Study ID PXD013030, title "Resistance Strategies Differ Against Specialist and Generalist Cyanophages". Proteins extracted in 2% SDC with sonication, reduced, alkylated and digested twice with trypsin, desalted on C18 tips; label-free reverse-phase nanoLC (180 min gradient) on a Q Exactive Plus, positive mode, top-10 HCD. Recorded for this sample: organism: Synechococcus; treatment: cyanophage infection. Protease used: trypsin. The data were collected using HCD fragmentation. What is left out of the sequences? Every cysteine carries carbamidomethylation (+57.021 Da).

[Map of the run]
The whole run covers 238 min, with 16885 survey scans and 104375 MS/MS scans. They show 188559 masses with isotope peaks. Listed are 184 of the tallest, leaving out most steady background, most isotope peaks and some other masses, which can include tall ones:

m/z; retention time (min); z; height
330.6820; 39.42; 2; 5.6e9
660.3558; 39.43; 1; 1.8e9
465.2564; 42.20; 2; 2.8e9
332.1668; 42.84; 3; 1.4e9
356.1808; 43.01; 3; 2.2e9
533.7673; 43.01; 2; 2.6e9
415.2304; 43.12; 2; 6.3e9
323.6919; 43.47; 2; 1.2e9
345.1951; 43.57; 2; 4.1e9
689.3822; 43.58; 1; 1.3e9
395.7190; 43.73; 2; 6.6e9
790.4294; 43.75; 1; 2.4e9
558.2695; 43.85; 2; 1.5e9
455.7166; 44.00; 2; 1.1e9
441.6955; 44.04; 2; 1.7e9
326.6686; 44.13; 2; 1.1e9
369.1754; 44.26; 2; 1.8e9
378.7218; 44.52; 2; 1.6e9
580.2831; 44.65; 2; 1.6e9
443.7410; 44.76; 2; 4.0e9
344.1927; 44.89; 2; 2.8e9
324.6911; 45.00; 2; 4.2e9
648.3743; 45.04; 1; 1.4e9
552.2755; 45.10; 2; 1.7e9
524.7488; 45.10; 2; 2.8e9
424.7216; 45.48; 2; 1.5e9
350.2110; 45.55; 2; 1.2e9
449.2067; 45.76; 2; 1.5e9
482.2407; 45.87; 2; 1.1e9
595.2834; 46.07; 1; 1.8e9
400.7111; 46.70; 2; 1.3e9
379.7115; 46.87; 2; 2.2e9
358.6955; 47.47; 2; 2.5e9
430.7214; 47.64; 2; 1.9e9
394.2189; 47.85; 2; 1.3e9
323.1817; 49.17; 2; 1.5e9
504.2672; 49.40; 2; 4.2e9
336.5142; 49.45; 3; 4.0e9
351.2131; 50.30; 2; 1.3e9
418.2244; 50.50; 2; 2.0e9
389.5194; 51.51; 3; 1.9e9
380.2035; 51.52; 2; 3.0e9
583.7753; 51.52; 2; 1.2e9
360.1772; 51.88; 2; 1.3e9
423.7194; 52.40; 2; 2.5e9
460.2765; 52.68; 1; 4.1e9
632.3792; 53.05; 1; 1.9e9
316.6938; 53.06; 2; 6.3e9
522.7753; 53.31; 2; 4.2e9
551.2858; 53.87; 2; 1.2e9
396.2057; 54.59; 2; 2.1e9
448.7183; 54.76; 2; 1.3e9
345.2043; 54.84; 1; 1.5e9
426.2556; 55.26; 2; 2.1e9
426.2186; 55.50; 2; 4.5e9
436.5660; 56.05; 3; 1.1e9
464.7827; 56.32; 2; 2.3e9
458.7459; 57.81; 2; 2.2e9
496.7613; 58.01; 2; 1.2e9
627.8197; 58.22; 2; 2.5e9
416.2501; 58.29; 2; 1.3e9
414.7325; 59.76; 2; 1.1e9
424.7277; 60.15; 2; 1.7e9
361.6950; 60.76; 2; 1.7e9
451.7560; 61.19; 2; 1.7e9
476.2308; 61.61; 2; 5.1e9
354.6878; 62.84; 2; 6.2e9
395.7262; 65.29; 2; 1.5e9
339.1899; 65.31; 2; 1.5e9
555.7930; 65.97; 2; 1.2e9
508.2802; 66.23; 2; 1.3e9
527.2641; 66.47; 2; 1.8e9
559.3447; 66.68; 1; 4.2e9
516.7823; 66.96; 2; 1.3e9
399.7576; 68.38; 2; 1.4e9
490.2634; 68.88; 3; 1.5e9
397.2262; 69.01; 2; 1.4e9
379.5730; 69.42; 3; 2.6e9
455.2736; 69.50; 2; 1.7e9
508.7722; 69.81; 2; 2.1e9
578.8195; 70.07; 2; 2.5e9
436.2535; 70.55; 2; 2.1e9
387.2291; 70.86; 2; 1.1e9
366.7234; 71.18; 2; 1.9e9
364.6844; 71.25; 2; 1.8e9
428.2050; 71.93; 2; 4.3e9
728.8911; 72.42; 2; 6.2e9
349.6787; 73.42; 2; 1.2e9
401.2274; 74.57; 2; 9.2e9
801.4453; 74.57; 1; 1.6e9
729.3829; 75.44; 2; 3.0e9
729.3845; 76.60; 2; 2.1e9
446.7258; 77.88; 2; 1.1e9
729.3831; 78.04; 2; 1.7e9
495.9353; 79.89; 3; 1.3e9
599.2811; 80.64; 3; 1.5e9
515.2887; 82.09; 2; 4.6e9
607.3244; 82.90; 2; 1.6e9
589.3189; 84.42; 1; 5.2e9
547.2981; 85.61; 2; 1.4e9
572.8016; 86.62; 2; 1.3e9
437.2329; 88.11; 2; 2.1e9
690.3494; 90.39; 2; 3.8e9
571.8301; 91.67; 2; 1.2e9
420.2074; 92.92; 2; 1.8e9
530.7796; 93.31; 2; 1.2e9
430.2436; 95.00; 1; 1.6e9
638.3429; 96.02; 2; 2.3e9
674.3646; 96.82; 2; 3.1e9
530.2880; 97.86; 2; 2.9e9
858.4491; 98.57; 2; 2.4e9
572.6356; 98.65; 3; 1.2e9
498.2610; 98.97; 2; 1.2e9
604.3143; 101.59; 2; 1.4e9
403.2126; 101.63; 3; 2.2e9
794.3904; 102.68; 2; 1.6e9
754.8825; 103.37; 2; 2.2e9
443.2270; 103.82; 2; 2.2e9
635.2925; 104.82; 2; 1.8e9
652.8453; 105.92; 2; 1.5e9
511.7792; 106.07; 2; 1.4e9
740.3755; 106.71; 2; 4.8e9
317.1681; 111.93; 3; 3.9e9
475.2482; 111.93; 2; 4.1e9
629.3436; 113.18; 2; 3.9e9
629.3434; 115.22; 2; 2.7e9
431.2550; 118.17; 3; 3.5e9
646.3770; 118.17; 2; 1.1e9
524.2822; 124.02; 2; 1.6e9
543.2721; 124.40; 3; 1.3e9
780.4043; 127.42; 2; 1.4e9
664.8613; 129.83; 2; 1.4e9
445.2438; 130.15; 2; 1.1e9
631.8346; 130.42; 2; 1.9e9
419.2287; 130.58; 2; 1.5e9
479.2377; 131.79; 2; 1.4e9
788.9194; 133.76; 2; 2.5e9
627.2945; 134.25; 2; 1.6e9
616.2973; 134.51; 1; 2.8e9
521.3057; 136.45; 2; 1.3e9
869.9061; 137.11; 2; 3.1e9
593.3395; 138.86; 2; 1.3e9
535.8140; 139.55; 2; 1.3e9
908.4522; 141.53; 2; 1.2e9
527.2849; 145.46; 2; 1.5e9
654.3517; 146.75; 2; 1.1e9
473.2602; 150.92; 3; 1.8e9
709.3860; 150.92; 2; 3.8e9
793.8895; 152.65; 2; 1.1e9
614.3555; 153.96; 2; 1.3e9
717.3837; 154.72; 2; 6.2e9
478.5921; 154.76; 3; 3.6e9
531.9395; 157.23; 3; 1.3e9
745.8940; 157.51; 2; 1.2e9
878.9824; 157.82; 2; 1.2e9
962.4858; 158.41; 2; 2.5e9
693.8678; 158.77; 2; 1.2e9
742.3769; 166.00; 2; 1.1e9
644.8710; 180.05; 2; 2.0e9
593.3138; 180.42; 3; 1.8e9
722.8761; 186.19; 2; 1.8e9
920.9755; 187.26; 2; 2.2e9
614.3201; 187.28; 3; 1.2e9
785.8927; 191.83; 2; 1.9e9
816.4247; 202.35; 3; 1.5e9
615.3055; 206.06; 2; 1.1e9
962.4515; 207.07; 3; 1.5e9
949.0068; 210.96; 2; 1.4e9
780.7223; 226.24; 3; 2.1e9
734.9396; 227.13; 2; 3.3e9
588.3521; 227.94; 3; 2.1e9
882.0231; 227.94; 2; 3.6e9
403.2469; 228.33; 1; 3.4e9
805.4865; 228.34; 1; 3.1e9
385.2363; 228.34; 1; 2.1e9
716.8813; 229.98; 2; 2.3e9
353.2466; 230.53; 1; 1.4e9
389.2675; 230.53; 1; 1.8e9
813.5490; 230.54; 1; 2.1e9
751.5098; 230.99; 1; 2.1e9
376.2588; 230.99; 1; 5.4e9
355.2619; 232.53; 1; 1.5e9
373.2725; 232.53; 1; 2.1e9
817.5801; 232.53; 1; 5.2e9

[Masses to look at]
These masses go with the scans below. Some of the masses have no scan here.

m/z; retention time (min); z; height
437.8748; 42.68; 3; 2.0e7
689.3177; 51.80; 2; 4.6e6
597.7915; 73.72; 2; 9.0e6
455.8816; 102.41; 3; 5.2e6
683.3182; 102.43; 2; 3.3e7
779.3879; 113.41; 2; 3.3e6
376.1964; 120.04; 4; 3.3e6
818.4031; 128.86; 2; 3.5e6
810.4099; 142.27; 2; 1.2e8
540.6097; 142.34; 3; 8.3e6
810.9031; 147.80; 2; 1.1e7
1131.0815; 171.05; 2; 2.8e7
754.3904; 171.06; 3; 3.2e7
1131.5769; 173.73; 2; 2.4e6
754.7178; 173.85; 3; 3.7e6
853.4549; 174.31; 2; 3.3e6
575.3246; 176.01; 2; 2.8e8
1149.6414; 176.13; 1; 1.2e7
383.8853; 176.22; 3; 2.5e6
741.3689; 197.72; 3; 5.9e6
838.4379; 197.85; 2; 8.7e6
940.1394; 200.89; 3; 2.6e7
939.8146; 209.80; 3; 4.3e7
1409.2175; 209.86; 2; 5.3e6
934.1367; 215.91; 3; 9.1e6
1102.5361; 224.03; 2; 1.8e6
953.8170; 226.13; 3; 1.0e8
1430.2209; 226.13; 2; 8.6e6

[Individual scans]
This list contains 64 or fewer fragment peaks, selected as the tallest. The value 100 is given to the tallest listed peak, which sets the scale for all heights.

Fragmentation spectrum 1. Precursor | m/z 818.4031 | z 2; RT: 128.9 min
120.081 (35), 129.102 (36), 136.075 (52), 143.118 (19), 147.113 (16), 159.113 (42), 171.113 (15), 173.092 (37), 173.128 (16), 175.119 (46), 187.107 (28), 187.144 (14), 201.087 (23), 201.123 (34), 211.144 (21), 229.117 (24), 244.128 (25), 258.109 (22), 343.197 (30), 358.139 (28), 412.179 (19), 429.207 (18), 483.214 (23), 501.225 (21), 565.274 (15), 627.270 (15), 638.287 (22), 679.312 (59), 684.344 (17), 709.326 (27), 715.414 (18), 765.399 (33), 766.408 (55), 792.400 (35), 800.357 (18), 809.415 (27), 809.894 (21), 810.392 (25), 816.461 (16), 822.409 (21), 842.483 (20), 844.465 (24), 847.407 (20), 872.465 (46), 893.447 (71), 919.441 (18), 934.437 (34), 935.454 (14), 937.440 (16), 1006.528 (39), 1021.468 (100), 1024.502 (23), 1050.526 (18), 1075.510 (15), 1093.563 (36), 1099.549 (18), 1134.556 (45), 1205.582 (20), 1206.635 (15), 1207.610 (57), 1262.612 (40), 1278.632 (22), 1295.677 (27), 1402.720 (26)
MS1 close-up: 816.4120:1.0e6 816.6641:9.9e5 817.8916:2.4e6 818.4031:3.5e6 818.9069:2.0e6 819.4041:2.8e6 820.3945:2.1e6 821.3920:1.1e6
Best candidate: SVGNANSLTINW[Oxidation]TSR (confidence 70%)
Peak identities:
175.119  y1
565.274  y4
679.312  y5
792.400  y6
893.447  y7
1006.528  y8
1093.563  y9
1207.610  y10
1278.632  y11
187.107  b2
244.128  b3
429.207  b5
412.179  b5-NH3
159.113  a2
809.894  prec-NH3++
810.392  prec-NH3++ iso1

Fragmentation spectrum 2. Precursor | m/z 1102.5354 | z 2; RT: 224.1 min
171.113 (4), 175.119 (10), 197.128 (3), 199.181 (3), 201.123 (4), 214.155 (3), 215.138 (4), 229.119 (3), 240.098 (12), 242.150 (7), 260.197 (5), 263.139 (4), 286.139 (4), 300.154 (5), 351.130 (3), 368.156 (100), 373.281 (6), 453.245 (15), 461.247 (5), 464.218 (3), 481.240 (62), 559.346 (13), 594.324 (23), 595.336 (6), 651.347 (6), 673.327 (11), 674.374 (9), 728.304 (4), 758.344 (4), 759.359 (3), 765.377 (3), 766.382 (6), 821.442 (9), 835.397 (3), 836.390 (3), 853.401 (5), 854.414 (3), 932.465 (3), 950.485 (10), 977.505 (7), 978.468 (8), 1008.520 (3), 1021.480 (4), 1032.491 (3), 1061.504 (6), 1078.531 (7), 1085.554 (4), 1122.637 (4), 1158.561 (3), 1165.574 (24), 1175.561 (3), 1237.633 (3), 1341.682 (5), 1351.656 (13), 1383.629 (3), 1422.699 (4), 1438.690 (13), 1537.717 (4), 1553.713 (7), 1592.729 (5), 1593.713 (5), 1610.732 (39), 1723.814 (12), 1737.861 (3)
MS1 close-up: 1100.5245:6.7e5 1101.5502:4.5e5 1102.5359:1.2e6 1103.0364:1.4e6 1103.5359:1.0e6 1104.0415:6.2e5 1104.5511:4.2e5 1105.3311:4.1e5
Best candidate: [Gln->pyro-Glu]-QQQLLGDSWSQEFDGELIK (confidence 90%)
Peak identities:
260.197  y2
373.281  y3
559.346  y5
674.374  y6
821.442  y7
950.485  y8
1078.531  y9
1165.574  y10
1351.656  y11
1438.690  y12
1553.713  y13
1610.732  y14
1723.814  y15
240.098  b2
368.156  b3
481.240  b4
594.324  b5
651.347  b6
853.401  b8
1383.629  b12
932.465  y8-H2O
1061.504  y9-NH3
1592.729  y14-H2O
1593.713  y14-NH3
351.130  b3-NH3
464.218  b4-NH3
835.397  b8-H2O
1021.480  b9-H2O
453.245  a4
171.113  internal LG
214.155  internal QL-CO
242.150  internal QL
286.139  internal LGD
300.154  internal GEL

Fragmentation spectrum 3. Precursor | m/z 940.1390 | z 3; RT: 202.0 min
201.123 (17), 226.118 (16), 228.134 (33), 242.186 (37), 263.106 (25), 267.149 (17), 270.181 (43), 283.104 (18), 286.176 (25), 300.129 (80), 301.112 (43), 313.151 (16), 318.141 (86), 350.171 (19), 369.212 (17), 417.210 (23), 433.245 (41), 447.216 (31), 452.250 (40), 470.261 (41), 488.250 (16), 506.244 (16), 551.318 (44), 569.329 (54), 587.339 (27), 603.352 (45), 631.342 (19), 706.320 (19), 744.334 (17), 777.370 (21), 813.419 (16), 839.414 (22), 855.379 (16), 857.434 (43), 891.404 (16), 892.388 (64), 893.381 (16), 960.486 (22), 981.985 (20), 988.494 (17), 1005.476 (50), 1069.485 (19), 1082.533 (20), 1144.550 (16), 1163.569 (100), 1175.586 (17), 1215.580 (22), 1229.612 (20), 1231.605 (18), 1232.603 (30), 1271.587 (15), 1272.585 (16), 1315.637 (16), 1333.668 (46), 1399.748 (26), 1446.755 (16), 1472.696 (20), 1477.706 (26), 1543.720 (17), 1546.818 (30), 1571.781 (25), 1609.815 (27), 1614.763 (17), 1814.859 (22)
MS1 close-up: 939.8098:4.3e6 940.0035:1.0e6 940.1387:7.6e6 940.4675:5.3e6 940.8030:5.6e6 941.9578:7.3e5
Best candidate: TASALNGQLPQFIGSTGGLLN[Deamidated]AAETEEK (confidence 75%); else TASALN[Deamidated]GQLPQFIGSTGGLLNAAETEEK (confidence 15%)
These differ only in where the modification sits.
Peak identities for the first candidate:
506.244  y4
706.320  y6
777.370  y7
892.388  y8
1005.476  y9
1175.586  y11
1232.603  y12
1333.668  y13
1477.706  y15
981.985  y19++
1215.580  y12-NH3
1315.637  y13-H2O
313.151  b4-H2O
839.414  b9-NH3
228.134  internal GGL
300.129  internal NGQ

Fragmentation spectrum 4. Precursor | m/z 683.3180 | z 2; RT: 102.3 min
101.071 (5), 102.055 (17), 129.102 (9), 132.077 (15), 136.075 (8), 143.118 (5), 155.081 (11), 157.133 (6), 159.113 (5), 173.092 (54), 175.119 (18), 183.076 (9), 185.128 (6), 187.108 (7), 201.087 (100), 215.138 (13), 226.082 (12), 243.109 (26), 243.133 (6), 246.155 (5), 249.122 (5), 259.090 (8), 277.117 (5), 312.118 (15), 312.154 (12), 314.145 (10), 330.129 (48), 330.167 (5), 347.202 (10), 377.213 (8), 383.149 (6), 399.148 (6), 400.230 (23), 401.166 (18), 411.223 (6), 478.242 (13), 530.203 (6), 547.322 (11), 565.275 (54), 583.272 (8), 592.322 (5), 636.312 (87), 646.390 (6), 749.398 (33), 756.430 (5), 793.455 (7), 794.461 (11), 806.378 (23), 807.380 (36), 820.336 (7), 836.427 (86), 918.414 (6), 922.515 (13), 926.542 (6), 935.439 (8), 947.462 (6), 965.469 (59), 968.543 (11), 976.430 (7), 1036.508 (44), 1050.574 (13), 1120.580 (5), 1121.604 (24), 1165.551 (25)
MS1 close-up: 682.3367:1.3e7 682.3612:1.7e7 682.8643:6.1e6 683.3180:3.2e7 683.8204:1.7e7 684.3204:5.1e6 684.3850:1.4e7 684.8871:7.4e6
Best candidate: AEEAESLASMTAR (confidence 99%)
Peak identities:
175.119  y1
246.155  y2
347.202  y3
478.242  y4
565.275  y5
636.312  y6
749.398  y7
836.427  y8
965.469  y9
1036.508  y10
1165.551  y11
201.087  b2
330.129  b3
401.166  b4
530.203  b5
947.462  y9-H2O
183.076  b2-H2O
312.118  b3-H2O
173.092  a2
157.133  internal LA-CO
185.128  internal LA
259.090  internal EE
312.154  internal ESL-H2O
330.167  internal ESL
102.055  Imm-E
Likely co-fragmented peptide: NQAQQFVAVTTR, 2+, precursor 681.86. Ions: b2 243.109, b3 314.145, y3 377.213, y5 547.322, y6 646.390, y7 793.455

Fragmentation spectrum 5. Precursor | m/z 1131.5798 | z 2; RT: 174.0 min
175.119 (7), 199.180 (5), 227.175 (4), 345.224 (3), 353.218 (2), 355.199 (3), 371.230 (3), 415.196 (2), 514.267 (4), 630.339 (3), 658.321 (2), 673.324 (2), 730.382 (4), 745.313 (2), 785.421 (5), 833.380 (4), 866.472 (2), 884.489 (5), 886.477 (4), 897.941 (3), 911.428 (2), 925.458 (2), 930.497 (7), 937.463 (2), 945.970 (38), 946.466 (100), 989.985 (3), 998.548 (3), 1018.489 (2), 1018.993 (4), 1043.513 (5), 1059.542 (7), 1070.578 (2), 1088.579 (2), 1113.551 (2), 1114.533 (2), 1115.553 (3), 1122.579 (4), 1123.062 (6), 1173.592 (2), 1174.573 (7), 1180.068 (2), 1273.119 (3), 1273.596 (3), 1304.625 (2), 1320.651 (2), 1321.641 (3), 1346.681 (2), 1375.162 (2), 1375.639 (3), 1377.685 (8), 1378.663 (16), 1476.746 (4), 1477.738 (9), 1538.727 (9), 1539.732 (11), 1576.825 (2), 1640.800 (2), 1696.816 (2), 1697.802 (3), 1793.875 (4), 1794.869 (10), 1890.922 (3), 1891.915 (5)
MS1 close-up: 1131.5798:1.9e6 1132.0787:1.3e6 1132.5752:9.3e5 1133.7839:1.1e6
Best candidate: LIGSPPGYVGFN[Deamidated]EGGQLTEAVR (confidence 90%)
Peak identities:
175.119  y1
345.224  y3
930.497  y9
1059.542  y10
1174.573  y11
1321.641  y12
1378.663  y13
1477.738  y14
1640.800  y15
1697.802  y16
1794.869  y17
897.941  y17++
1891.915  y18
946.466  y18++
989.985  y19++
1018.489  y20++
227.175  b2
371.230  b4
785.421  b8
884.489  b9
1088.579  b11
1304.625  y12-NH3
937.463  y18-H2O++
353.218  b4-H2O
866.472  b9-H2O
1070.578  b11-H2O
199.180  a2
1122.579  prec-H2O++
1123.062  prec-NH3++
355.199  internal IGSP
415.196  internal PPGY
514.267  internal PPGYV
1018.993  y20++ iso1

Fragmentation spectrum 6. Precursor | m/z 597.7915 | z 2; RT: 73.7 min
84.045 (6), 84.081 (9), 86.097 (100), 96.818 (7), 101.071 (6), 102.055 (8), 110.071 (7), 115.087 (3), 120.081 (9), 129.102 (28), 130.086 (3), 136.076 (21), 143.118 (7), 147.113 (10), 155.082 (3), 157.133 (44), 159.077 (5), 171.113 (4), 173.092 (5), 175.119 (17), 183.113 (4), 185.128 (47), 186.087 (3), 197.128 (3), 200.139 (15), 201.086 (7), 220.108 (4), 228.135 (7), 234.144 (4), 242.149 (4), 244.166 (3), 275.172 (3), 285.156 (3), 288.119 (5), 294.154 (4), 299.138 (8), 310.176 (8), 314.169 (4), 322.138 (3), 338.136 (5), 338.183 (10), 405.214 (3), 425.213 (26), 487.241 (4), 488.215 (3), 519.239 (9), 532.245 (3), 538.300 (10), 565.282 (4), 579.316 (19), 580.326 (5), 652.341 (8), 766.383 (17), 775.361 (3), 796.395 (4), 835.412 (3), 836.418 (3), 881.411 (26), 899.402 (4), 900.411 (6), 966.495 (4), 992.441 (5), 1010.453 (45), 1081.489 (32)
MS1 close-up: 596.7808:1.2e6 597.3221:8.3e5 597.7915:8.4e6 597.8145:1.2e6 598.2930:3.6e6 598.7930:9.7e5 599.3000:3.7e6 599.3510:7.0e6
Best candidate: IAEDNNLSYR (confidence 99%)
Peak identities:
175.119  y1
338.183  y2
425.213  y3
538.300  y4
652.341  y5
766.383  y6
881.411  y7
1010.453  y8
1081.489  y9
185.128  b2
314.169  b3
992.441  y8-H2O
532.245  y9-H2O++
157.133  a2
173.092  internal AE-CO
200.139  internal NL-CO
201.086  internal AE
228.135  internal NL
84.045  Imm-E-H2O
86.097  Imm-L/I
102.055  Imm-E
136.076  Imm-Y

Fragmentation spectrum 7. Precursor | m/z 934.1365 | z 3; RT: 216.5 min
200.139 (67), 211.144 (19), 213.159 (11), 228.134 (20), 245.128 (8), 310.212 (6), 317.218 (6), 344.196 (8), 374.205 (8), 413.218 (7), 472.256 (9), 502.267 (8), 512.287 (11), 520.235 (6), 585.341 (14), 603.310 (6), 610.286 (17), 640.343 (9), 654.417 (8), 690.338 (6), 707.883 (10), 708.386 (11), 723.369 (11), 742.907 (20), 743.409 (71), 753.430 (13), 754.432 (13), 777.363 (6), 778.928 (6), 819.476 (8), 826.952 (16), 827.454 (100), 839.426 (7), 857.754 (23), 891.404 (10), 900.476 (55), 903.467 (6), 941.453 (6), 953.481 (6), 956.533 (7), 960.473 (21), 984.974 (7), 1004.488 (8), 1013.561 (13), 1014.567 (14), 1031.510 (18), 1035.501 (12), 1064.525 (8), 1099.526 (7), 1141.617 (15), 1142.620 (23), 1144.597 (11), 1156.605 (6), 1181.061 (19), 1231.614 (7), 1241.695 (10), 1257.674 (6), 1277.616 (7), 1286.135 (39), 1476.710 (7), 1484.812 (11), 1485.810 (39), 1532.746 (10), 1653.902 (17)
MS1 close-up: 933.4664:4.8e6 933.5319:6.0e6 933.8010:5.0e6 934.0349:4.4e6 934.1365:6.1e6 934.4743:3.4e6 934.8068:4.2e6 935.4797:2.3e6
Best candidate: TASALN[Ammonia-loss]GQLPQFIGSTGGLLNAAETEEK (confidence 25%); else TASALNGQ[Ammonia-loss]LPQFIGSTGGLLNAAETEEK (confidence 5%)
These differ only in where the modification sits.
Peak identities for the first candidate:
777.363  y7
891.404  y8
1004.488  y9
1231.614  y12
1476.710  y15
839.426  b9
1064.525  b11

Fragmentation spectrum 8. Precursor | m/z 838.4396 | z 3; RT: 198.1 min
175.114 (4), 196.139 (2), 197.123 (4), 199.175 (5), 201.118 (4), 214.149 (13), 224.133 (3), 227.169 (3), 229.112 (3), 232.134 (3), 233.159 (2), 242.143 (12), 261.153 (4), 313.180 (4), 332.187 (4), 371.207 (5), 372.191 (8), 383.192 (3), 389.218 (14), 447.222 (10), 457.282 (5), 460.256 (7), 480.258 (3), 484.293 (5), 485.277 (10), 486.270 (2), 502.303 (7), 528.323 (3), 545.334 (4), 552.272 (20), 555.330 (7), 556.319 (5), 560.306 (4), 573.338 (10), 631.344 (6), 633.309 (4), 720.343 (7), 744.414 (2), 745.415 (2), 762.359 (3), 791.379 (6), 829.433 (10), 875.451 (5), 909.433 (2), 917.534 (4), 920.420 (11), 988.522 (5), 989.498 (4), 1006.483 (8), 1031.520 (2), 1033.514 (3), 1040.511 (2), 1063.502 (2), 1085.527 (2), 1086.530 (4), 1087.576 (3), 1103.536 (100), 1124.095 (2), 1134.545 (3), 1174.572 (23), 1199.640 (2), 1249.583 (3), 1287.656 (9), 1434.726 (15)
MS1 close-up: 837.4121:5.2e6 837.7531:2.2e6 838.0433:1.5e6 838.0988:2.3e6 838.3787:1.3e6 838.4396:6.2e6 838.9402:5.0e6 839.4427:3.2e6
Best candidate: not identified

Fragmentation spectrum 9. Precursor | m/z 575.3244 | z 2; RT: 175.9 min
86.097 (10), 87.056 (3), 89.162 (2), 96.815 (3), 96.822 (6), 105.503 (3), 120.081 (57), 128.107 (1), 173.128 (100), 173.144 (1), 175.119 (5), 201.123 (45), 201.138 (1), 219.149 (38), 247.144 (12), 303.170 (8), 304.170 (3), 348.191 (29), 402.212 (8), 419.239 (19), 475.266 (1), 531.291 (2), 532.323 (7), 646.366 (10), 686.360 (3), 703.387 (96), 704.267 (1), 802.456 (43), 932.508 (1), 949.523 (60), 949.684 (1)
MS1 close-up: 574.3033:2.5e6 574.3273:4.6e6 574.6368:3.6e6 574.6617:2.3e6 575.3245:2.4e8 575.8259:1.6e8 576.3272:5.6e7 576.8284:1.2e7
Best candidate: SIFVGNLPFR (confidence 99%)
Peak identities:
175.119  y1
419.239  y3
532.323  y4
646.366  y5
703.387  y6
802.456  y7
949.523  y8
475.266  y8++
201.123  b2
348.191  b3
402.212  y3-NH3
686.360  y6-NH3
173.128  a2
219.149  internal FV-CO
247.144  internal FV
86.097  Imm-L/I
87.056  Imm-N
120.081  Imm-F

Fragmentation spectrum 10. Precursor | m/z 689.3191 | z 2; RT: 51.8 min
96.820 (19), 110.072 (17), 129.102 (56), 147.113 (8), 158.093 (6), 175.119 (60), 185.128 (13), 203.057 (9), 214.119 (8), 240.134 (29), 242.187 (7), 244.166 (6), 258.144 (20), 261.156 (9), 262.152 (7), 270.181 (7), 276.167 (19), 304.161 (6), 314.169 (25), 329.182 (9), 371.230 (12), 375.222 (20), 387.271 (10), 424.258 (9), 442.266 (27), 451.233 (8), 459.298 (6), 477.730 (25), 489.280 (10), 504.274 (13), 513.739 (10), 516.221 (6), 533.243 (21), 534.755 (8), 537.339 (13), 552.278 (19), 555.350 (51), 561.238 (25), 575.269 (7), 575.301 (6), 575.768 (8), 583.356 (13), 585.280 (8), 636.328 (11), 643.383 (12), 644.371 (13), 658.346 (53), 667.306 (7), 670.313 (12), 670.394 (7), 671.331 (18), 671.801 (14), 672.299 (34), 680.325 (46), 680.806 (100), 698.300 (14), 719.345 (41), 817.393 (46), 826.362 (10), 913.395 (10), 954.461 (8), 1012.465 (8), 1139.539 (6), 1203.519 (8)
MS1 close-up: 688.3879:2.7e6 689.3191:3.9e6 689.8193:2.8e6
Best candidate: [Gln->pyro-Glu]-QPTNHHQTFER (confidence 99%)
Peak identities:
175.119  y1
304.161  y2
451.233  y3
552.278  y4
680.325  y5
817.393  y6
954.461  y7
477.730  y7++
534.755  y8++
585.280  y9++
561.238  b5
698.300  b6
826.362  b7
1203.519  b10
158.093  y1-NH3
533.243  a5
680.806  prec-NH3++
110.072  Imm-H

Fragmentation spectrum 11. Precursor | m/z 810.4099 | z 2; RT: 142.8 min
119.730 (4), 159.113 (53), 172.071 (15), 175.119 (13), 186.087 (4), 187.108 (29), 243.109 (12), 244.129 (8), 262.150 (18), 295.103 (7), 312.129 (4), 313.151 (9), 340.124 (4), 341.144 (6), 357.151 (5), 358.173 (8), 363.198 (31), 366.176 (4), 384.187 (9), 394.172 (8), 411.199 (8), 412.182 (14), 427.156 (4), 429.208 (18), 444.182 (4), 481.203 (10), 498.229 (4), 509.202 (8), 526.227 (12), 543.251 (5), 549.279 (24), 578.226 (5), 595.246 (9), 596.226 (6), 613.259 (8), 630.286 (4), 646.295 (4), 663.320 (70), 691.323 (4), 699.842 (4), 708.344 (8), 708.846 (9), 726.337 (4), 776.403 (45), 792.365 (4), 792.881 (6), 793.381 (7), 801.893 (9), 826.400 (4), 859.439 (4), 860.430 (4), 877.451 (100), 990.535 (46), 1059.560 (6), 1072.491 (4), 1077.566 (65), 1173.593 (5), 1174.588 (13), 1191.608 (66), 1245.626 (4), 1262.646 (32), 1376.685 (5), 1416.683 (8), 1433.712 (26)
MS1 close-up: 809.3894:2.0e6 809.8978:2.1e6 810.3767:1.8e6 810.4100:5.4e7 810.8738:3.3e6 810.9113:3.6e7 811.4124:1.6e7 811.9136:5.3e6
Best candidate: SVGNANSLTINWTSR (confidence 99%)
Peak identities:
175.119  y1
262.150  y2
363.198  y3
549.279  y4
663.320  y5
776.403  y6
877.451  y7
990.535  y8
1077.566  y9
1191.608  y10
1262.646  y11
1376.685  y12
1433.712  y13
187.108  b2
244.129  b3
358.173  b4
429.208  b5
543.251  b6
630.286  b7
646.295  y5-NH3
859.439  y7-H2O
860.430  y7-NH3
1059.560  y9-H2O
1173.593  y10-H2O
1174.588  y10-NH3
1245.626  y11-NH3
1416.683  y13-NH3
708.846  y13-NH3++
341.144  b4-NH3
411.199  b5-H2O
412.182  b5-NH3
526.227  b6-NH3
613.259  b7-NH3
726.337  b8-NH3
826.400  b9-H2O
159.113  a2
801.893  prec-NH3++
172.071  internal GN
186.087  internal NA
243.109  internal GNA
357.151  internal GNAN

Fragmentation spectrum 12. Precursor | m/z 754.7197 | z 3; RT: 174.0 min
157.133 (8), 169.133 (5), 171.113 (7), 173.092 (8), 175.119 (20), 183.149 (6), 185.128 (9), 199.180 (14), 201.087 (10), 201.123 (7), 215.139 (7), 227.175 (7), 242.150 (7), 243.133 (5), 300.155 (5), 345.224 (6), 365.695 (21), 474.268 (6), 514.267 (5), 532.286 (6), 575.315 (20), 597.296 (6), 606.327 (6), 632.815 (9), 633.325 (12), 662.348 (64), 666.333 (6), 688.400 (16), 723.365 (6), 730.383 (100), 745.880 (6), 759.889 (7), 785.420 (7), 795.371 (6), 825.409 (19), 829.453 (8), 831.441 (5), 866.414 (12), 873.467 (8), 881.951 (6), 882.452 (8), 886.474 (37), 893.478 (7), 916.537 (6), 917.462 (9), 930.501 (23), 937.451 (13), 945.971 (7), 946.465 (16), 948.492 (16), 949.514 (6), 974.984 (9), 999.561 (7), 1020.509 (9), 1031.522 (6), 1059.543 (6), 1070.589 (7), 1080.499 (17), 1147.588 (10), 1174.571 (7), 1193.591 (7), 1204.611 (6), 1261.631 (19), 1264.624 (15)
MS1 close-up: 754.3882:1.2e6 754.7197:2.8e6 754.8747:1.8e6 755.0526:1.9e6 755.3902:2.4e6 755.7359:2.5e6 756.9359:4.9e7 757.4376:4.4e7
Same neutral mass as scan 5, in a different charge state and at about the same time. The peaks in common include scan 5's b2, b8, y1, y3, y9, y10, y11 and y18++.
Best candidate: LIGSPPGYVGFN[Deamidated]EGGQLTEAVR (confidence 95%)
Peak identities:
175.119  y1
345.224  y3
474.268  y4
575.315  y5
688.400  y6
930.501  y9
1059.543  y10
1174.571  y11
946.465  y18++
227.175  b2
785.420  b8
937.451  y18-H2O++
199.180  a2
300.155  internal EAV
514.267  internal PPGYV

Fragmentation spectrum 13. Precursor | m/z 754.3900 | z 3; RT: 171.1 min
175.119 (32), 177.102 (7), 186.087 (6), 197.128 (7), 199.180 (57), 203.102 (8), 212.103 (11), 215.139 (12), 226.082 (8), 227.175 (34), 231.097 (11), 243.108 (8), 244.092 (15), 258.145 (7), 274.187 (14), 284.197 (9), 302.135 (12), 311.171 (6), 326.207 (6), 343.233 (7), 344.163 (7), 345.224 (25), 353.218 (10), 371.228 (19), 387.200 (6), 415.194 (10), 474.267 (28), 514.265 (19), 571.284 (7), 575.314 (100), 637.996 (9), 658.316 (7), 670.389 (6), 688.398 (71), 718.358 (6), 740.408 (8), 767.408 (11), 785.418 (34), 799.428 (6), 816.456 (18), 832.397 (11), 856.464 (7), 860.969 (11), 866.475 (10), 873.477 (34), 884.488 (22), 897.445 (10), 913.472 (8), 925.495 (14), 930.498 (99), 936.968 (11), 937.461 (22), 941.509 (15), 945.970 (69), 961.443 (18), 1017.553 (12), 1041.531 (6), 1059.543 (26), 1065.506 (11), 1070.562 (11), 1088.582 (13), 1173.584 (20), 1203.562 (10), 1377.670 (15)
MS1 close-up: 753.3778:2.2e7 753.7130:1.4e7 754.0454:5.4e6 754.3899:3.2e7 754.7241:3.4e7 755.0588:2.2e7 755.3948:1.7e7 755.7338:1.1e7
Against scan 12, this peptide measures about 0.99 Da lighter. Shared peaks include scan 12's b8, y1, y3, y4, y5, y6, y9 and y10. Shifted by that mass, divided by the ion's charge: that scan's y11 to 1173.584, y18++ to 945.970.
Best candidate: LIGSPPGYVGFNEGGQLTEAVR (confidence 99%)
Peak identities:
175.119  y1
274.187  y2
345.224  y3
474.267  y4
575.314  y5
688.398  y6
816.456  y7
873.477  y8
930.498  y9
1059.543  y10
1173.584  y11
1377.670  y13
897.445  y17++
945.970  y18++
227.175  b2
284.197  b3
371.228  b4
785.418  b8
884.488  b9
941.509  b10
1088.582  b11
670.389  y6-H2O
799.428  y7-NH3
913.472  y9-NH3
1041.531  y10-H2O
936.968  y18-H2O++
937.461  y18-NH3++
353.218  b4-H2O
767.408  b8-H2O
866.475  b9-H2O
1070.562  b11-H2O
199.180  a2
343.233  a4
186.087  internal GQ
197.128  internal LT-H2O
203.102  internal TE-CO
215.139  internal LT
226.082  internal NE-H2O
231.097  internal TE
243.108  internal GGQ
244.092  internal NE
258.145  internal IGS
302.135  internal TEA
415.194  internal PPGY
514.265  internal PPGYV
571.284  internal PPGYVG

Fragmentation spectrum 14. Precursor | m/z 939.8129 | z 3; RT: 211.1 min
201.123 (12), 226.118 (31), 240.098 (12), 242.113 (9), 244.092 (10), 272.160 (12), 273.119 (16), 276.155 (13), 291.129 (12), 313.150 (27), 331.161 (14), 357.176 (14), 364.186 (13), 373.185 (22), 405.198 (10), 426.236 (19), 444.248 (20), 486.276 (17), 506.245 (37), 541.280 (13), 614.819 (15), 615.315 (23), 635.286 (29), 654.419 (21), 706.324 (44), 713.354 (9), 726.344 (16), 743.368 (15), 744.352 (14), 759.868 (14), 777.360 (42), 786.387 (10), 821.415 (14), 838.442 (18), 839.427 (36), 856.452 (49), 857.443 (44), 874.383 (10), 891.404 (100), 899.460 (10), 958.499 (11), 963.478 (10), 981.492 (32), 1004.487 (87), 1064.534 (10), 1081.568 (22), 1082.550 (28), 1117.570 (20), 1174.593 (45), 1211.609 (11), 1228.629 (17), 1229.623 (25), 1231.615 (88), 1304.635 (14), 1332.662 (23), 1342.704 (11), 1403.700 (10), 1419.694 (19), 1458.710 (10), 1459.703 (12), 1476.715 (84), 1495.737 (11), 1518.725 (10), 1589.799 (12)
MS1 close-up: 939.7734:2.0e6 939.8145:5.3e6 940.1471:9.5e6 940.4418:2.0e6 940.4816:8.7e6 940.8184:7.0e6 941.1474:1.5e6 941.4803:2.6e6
Best candidate: TASALNGQLPQFIGSTGGLLNAAETEEK (confidence 99%)
Peak identities:
276.155  y2
405.198  y3
506.245  y4
635.286  y5
706.324  y6
777.360  y7
891.404  y8
1004.487  y9
1117.570  y10
1174.593  y11
1231.615  y12
1332.662  y13
1419.694  y14
1476.715  y15
1589.799  y16
981.492  y19++
331.161  b4
444.248  b5
615.315  b7
743.368  b8
856.452  b9
1081.568  b11
1228.629  b12
874.383  y8-NH3
1458.710  y15-H2O
242.113  b3-H2O
313.150  b4-H2O
426.236  b5-H2O
726.344  b8-NH3
838.442  b9-H2O
839.427  b9-NH3
1064.534  b11-NH3
1211.609  b12-NH3
226.118  internal PQ
272.160  internal SAL
373.185  internal PQF
1229.623  b12 iso1
1459.703  y15-H2O iso1

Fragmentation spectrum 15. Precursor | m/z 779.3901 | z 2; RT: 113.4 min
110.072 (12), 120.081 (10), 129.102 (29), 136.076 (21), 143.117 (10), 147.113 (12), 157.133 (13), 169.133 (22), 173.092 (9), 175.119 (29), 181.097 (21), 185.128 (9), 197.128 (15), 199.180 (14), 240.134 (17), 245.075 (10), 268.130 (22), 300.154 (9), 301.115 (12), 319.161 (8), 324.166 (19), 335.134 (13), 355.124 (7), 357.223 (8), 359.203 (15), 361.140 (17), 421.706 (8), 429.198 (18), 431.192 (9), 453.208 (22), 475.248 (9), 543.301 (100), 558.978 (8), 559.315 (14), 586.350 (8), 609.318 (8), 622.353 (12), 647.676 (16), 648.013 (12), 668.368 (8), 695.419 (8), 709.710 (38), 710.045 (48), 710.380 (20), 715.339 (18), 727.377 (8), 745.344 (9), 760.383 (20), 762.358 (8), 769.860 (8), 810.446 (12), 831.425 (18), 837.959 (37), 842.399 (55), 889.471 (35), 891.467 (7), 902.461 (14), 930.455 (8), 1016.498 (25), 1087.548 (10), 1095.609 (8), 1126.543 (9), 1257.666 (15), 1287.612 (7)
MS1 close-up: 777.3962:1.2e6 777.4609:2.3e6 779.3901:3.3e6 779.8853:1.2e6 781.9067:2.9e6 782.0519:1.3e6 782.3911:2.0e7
Best candidate: AIDEINAAGGVEVDGK (confidence 90%)
Peak identities:
147.113  y1
319.161  y3
760.383  y8
831.425  y9
902.461  y10
1016.498  y11
185.128  b2
300.154  b3
429.198  b4
129.102  y1-H2O
157.133  a2

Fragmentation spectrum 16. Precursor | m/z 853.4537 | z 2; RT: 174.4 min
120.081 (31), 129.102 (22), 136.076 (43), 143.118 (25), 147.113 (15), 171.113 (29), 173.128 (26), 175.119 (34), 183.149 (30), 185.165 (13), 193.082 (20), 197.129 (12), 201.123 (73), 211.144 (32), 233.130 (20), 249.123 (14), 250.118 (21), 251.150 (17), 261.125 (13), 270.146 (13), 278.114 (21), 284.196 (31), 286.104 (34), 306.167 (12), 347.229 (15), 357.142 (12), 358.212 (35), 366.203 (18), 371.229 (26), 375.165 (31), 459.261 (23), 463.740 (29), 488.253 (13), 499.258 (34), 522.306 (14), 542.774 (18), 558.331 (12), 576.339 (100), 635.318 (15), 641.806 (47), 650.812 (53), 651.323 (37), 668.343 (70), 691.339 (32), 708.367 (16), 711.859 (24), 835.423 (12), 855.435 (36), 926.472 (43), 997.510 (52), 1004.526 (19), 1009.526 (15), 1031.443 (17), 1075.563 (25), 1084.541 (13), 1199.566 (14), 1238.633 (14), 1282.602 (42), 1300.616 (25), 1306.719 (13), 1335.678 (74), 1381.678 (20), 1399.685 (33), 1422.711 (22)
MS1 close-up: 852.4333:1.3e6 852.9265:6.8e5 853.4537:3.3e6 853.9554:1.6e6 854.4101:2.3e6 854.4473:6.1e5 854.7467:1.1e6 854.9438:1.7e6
Best candidate: GLLSPYANEELTASLK (confidence 99%)
Peak identities:
147.113  y1
347.229  y3
1004.526  y9
1075.563  y10
1238.633  y11
1335.678  y12
668.343  y12++
1422.711  y13
711.859  y13++
171.113  b2
284.196  b3
371.229  b4
129.102  y1-H2O
143.118  a2
136.076  Imm-Y

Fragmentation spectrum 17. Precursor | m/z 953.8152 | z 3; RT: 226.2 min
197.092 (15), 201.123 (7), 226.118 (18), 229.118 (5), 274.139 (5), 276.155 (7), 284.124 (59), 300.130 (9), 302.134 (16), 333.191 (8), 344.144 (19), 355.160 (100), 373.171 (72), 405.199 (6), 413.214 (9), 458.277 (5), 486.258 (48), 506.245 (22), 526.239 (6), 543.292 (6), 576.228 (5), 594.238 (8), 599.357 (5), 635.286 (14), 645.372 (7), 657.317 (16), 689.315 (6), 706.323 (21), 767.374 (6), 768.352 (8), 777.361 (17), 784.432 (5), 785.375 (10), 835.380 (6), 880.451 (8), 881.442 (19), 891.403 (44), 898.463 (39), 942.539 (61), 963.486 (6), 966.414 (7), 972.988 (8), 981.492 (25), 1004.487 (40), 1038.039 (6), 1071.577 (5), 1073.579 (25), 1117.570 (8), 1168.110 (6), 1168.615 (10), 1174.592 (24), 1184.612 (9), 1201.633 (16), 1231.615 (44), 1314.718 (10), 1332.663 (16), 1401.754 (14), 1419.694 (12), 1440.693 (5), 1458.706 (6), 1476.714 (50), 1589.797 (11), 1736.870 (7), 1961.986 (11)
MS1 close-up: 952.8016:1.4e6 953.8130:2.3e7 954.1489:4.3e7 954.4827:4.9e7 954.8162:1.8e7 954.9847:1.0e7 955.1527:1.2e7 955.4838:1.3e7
Relative to scan 14, the neutral mass is about 42.01 Da heavier. Shared peaks include scan 14's y10, y11, y12, y13, y14, y15, y16 and y19++. Moved by the same mass: scan 14's b4 to 373.171, b5 to 486.258, b7 to 657.317, b8 to 785.375, b9 to 898.463.
Best candidate: [Acetyl]-TASALNGQLPQFIGSTGGLLNAAETEEK (confidence 99%)
Peak identities:
276.155  y2
405.199  y3
506.245  y4
635.286  y5
706.323  y6
777.361  y7
891.403  y8
1004.487  y9
1117.570  y10
1174.592  y11
1231.615  y12
1332.663  y13
1419.694  y14
1476.714  y15
1589.797  y16
1736.870  y17
1961.986  y19
981.492  y19++
1038.039  y20++
302.134  b3
373.171  b4
486.258  b5
657.317  b7
785.375  b8
898.463  b9
1458.706  y15-H2O
972.988  y19-NH3++
197.092  b2-H2O
284.124  b3-H2O
355.160  b4-H2O
767.374  b8-H2O
768.352  b8-NH3
880.451  b9-H2O
881.442  b9-NH3
274.139  a3
226.118  internal PQ
300.130  internal NGQ
413.214  internal LNGQ
543.292  internal PQFIG

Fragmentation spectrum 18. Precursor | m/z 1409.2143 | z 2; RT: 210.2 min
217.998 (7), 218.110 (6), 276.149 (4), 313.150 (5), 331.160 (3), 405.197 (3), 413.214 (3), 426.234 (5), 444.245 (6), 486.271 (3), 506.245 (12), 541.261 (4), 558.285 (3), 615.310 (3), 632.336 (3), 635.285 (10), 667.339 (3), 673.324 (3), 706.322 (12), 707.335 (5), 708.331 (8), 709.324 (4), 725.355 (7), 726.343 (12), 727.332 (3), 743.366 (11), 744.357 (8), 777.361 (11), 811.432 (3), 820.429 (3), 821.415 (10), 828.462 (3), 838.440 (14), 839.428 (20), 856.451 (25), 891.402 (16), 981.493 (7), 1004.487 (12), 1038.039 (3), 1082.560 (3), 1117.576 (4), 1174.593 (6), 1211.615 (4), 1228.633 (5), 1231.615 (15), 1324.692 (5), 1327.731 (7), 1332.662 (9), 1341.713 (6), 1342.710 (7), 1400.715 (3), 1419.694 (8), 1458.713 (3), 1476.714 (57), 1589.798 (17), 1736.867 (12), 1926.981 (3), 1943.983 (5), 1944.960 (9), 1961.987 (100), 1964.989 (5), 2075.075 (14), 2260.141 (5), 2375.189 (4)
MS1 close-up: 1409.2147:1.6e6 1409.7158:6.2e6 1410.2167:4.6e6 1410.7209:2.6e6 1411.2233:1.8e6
The same neutral mass as scan 14, at another charge. The peaks in common include scan 14's y10, y11, y12, y13, y14, y15, y16 and y19++.
Best candidate: TASALNGQLPQFIGSTGGLLNAAETEEK (confidence 99%)
Peak identities:
405.197  y3
506.245  y4
635.285  y5
706.322  y6
777.361  y7
891.402  y8
1004.487  y9
1117.576  y10
1174.593  y11
1231.615  y12
1332.662  y13
1419.694  y14
1476.714  y15
1589.798  y16
1736.867  y17
1961.987  y19
981.493  y19++
2075.075  y20
1038.039  y20++
2260.141  y22
331.160  b4
444.245  b5
558.285  b6
615.310  b7
743.366  b8
856.451  b9
1228.633  b12
1341.713  b13
1458.713  y15-H2O
1943.983  y19-H2O
1944.960  y19-NH3
313.150  b4-H2O
426.234  b5-H2O
541.261  b6-NH3
725.355  b8-H2O
726.343  b8-NH3
838.440  b9-H2O
839.428  b9-NH3
1324.692  b13-NH3
413.214  internal LNGQ
486.271  internal LPQF
1342.710  b13 iso1

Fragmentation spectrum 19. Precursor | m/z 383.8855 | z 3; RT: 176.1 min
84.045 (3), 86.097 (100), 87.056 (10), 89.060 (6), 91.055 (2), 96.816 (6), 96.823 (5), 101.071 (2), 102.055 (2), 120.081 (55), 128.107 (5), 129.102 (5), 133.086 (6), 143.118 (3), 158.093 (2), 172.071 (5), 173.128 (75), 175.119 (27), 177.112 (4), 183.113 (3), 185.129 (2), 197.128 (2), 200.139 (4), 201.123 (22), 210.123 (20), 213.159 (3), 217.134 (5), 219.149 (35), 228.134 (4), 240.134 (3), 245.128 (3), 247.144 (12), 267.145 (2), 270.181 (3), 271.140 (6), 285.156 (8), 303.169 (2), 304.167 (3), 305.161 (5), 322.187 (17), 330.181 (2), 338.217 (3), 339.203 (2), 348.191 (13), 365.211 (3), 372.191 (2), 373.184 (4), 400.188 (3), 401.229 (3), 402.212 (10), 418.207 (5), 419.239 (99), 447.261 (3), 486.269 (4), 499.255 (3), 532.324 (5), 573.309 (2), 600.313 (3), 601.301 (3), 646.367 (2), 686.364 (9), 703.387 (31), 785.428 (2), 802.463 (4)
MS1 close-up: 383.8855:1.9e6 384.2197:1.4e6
Same neutral mass as scan 9, at another charge and at about the same time. The peaks in common include scan 9's b2, b3, y1, y3, y4, y5, y6 and y7.
Best candidate: SIFVGNLPFR (confidence 99%)
Peak identities:
175.119  y1
322.187  y2
419.239  y3
210.123  y3++
532.324  y4
646.367  y5
703.387  y6
802.463  y7
201.123  b2
348.191  b3
447.261  b4
158.093  y1-NH3
305.161  y2-NH3
401.229  y3-H2O
402.212  y3-NH3
686.364  y6-NH3
785.428  y7-NH3
183.113  b2-H2O
330.181  b3-H2O
486.269  b5-H2O
600.313  b6-H2O
601.301  b6-NH3
173.128  a2
172.071  internal GN
200.139  internal NL-CO
217.134  internal PF-CO
219.149  internal FV-CO
228.134  internal NL
245.128  internal PF
247.144  internal FV
271.140  internal VGN
285.156  internal GNL
304.167  internal FVG
418.207  internal FVGN
86.097  Imm-L/I
87.056  Imm-N
120.081  Imm-F

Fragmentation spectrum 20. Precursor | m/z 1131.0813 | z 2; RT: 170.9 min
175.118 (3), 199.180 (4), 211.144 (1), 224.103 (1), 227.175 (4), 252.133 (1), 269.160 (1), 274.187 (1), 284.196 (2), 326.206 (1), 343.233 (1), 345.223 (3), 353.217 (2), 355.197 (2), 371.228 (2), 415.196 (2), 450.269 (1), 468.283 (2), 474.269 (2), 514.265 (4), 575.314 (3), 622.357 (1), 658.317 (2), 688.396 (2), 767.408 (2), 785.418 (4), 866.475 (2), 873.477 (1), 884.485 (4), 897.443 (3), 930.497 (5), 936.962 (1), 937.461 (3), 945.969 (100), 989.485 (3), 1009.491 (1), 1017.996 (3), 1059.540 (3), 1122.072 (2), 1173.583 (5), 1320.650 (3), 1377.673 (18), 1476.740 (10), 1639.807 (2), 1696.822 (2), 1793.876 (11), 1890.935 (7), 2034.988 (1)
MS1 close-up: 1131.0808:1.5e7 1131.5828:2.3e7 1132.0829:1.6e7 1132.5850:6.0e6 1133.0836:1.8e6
Same neutral mass as scan 13, in a different charge state and at about the same time. Recurring here: that scan's y6, y8, y9, y10, y11, y13, y17++ and y18++.
Best candidate: LIGSPPGYVGFNEGGQLTEAVR (confidence 99%)
Peak identities:
175.118  y1
274.187  y2
345.223  y3
474.269  y4
575.314  y5
688.396  y6
873.477  y8
930.497  y9
1059.540  y10
1173.583  y11
1320.650  y12
1377.673  y13
1476.740  y14
1639.807  y15
1696.822  y16
1793.876  y17
897.443  y17++
1890.935  y18
945.969  y18++
989.485  y19++
2034.988  y20
1017.996  y20++
227.175  b2
284.196  b3
371.228  b4
468.283  b5
622.357  b7
785.418  b8
884.485  b9
936.962  y18-H2O++
937.461  y18-NH3++
1009.491  y20-NH3++
353.217  b4-H2O
450.269  b5-H2O
767.408  b8-H2O
866.475  b9-H2O
199.180  a2
343.233  a4
1122.072  prec-H2O++
252.133  internal PPG
355.197  internal IGSP
415.196  internal PPGY
514.265  internal PPGYV

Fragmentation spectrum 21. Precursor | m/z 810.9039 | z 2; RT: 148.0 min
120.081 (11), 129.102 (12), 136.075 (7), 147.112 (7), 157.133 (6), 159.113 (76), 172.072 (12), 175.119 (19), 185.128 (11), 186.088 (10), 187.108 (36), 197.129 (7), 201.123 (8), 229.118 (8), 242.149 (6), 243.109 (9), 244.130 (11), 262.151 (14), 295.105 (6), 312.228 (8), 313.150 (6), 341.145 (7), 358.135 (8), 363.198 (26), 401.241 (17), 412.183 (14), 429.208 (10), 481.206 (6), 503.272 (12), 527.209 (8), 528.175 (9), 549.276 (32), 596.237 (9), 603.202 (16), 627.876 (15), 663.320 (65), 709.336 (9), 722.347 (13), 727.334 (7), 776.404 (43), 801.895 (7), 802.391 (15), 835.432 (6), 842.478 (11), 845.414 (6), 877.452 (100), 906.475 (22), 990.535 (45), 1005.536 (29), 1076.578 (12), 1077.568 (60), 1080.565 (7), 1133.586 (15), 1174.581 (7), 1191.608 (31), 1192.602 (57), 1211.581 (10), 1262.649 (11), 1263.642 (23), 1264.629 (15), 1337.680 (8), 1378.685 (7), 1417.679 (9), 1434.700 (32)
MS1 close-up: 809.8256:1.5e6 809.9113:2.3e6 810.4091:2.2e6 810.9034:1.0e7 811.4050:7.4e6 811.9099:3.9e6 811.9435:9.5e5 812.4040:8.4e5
Relative to scan 11, this peptide measures about 0.99 Da heavier. Recurring here: scan 11's y2, y3, y4, y5, y6, y7, y8 and y9. Moved by the same mass: that scan's y10 to 1192.602, y11 to 1263.642, y13 to 1434.700.
Best candidate: SVGNAN[Deamidated]SLTINWTSR (confidence 80%); else SVGN[Deamidated]ANSLTINWTSR (confidence 20%)
These differ only in where the modification sits.
Peak identities for the first candidate:
175.119  y1
262.151  y2
363.198  y3
549.276  y4
663.320  y5
776.404  y6
877.452  y7
990.535  y8
1077.568  y9
1192.602  y10
1263.642  y11
1434.700  y13
187.108  b2
244.130  b3
429.208  b5
1174.581  y10-H2O
1417.679  y13-NH3
709.336  y13-NH3++
341.145  b4-NH3
412.183  b5-NH3
527.209  b6-NH3
159.113  a2
801.895  prec-H2O++
802.391  prec-NH3++
172.072  internal GN
186.088  internal NA
201.123  internal SL
243.109  internal GNA
358.135  internal GNAN[Deamidated]

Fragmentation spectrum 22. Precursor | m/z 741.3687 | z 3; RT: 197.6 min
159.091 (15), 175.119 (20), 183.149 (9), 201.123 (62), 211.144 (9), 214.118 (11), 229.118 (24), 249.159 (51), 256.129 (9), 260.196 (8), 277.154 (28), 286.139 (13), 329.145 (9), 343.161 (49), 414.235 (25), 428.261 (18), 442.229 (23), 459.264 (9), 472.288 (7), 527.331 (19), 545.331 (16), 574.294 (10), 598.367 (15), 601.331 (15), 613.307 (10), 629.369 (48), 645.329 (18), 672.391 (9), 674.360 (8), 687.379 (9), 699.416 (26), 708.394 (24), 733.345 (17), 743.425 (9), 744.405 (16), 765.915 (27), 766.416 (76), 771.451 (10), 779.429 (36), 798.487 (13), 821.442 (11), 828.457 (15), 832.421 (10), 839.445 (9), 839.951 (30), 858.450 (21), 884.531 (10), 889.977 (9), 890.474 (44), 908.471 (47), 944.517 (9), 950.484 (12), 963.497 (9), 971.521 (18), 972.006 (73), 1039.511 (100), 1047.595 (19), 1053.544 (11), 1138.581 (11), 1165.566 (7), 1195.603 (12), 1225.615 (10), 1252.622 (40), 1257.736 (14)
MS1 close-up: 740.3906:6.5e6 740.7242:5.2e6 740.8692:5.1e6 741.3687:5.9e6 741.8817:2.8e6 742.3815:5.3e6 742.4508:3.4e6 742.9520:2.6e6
Best candidate: QQQLLGDSWSQEFDGELIK at M+1 (confidence 50%)
Peak identities:
260.196  y2
674.360  y6
821.442  y7
950.484  y8
1165.566  y10
574.294  y10-H2O++
159.091  Imm-W

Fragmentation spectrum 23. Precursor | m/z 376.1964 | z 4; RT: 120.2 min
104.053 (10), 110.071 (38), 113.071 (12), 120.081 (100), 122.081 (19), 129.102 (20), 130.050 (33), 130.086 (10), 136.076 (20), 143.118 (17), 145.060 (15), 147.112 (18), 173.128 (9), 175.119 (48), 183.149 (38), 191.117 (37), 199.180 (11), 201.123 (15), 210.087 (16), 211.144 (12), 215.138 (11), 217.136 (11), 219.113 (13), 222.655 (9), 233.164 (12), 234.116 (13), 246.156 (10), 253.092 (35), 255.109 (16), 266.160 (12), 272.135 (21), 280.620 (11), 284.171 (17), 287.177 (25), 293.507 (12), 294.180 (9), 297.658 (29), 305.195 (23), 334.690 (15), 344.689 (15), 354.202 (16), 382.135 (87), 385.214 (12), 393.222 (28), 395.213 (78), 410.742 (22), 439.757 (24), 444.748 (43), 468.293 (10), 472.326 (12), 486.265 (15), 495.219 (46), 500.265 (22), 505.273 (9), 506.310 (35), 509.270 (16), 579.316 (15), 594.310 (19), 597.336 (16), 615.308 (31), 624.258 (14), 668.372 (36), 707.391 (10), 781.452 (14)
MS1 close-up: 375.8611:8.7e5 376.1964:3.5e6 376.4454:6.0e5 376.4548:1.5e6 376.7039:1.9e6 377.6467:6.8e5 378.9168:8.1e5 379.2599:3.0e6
Best candidate: DHEIEPLAEALHK (confidence 99%)
Peak identities:
147.112  y1
284.171  y2
468.293  y4
597.336  y5
668.372  y6
334.690  y6++
781.452  y7
439.757  y8++
293.507  y8+++
253.092  b2
382.135  b3
495.219  b4
624.258  b5
129.102  y1-H2O
130.086  y1-NH3
266.160  y2-H2O
110.071  Imm-H

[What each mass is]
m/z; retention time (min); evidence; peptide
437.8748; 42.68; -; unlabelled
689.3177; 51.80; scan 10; [Gln->pyro-Glu]-QPTNHHQTFER
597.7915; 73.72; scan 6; IAEDNNLSYR
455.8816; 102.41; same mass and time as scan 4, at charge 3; AEEAESLASMTAR
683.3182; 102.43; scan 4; AEEAESLASMTAR
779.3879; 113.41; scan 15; AIDEINAAGGVEVDGK
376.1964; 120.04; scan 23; DHEIEPLAEALHK
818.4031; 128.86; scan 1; SVGNANSLTINW[Oxidation]TSR (uncertain)
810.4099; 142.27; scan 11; SVGNANSLTINWTSR
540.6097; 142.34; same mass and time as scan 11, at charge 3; SVGNANSLTINWTSR
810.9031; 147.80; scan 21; SVGNAN[Deamidated]SLTINWTSR (site uncertain)
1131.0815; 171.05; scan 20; LIGSPPGYVGFNEGGQLTEAVR
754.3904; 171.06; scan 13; LIGSPPGYVGFNEGGQLTEAVR
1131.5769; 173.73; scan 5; LIGSPPGYVGFN[Deamidated]EGGQLTEAVR
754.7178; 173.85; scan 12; LIGSPPGYVGFN[Deamidated]EGGQLTEAVR
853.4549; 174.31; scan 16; GLLSPYANEELTASLK
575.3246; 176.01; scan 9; SIFVGNLPFR
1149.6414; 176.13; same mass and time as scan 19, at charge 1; SIFVGNLPFR
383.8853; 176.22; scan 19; SIFVGNLPFR
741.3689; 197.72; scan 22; QQQLLGDSWSQEFDGELIK at M+1 (uncertain)
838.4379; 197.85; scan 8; unlabelled
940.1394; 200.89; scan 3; TASALNGQLPQFIGSTGGLLN[Deamidated]AAETEEK (site uncertain)
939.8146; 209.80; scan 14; TASALNGQLPQFIGSTGGLLNAAETEEK
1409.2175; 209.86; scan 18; TASALNGQLPQFIGSTGGLLNAAETEEK
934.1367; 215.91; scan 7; TASALN[Ammonia-loss]GQLPQFIGSTGGLLNAAETEEK (only a guess)
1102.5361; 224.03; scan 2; [Gln->pyro-Glu]-QQQLLGDSWSQEFDGELIK
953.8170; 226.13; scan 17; [Acetyl]-TASALNGQLPQFIGSTGGLLNAAETEEK
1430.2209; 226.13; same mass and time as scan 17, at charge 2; [Acetyl]-TASALNGQLPQFIGSTGGLLNAAETEEK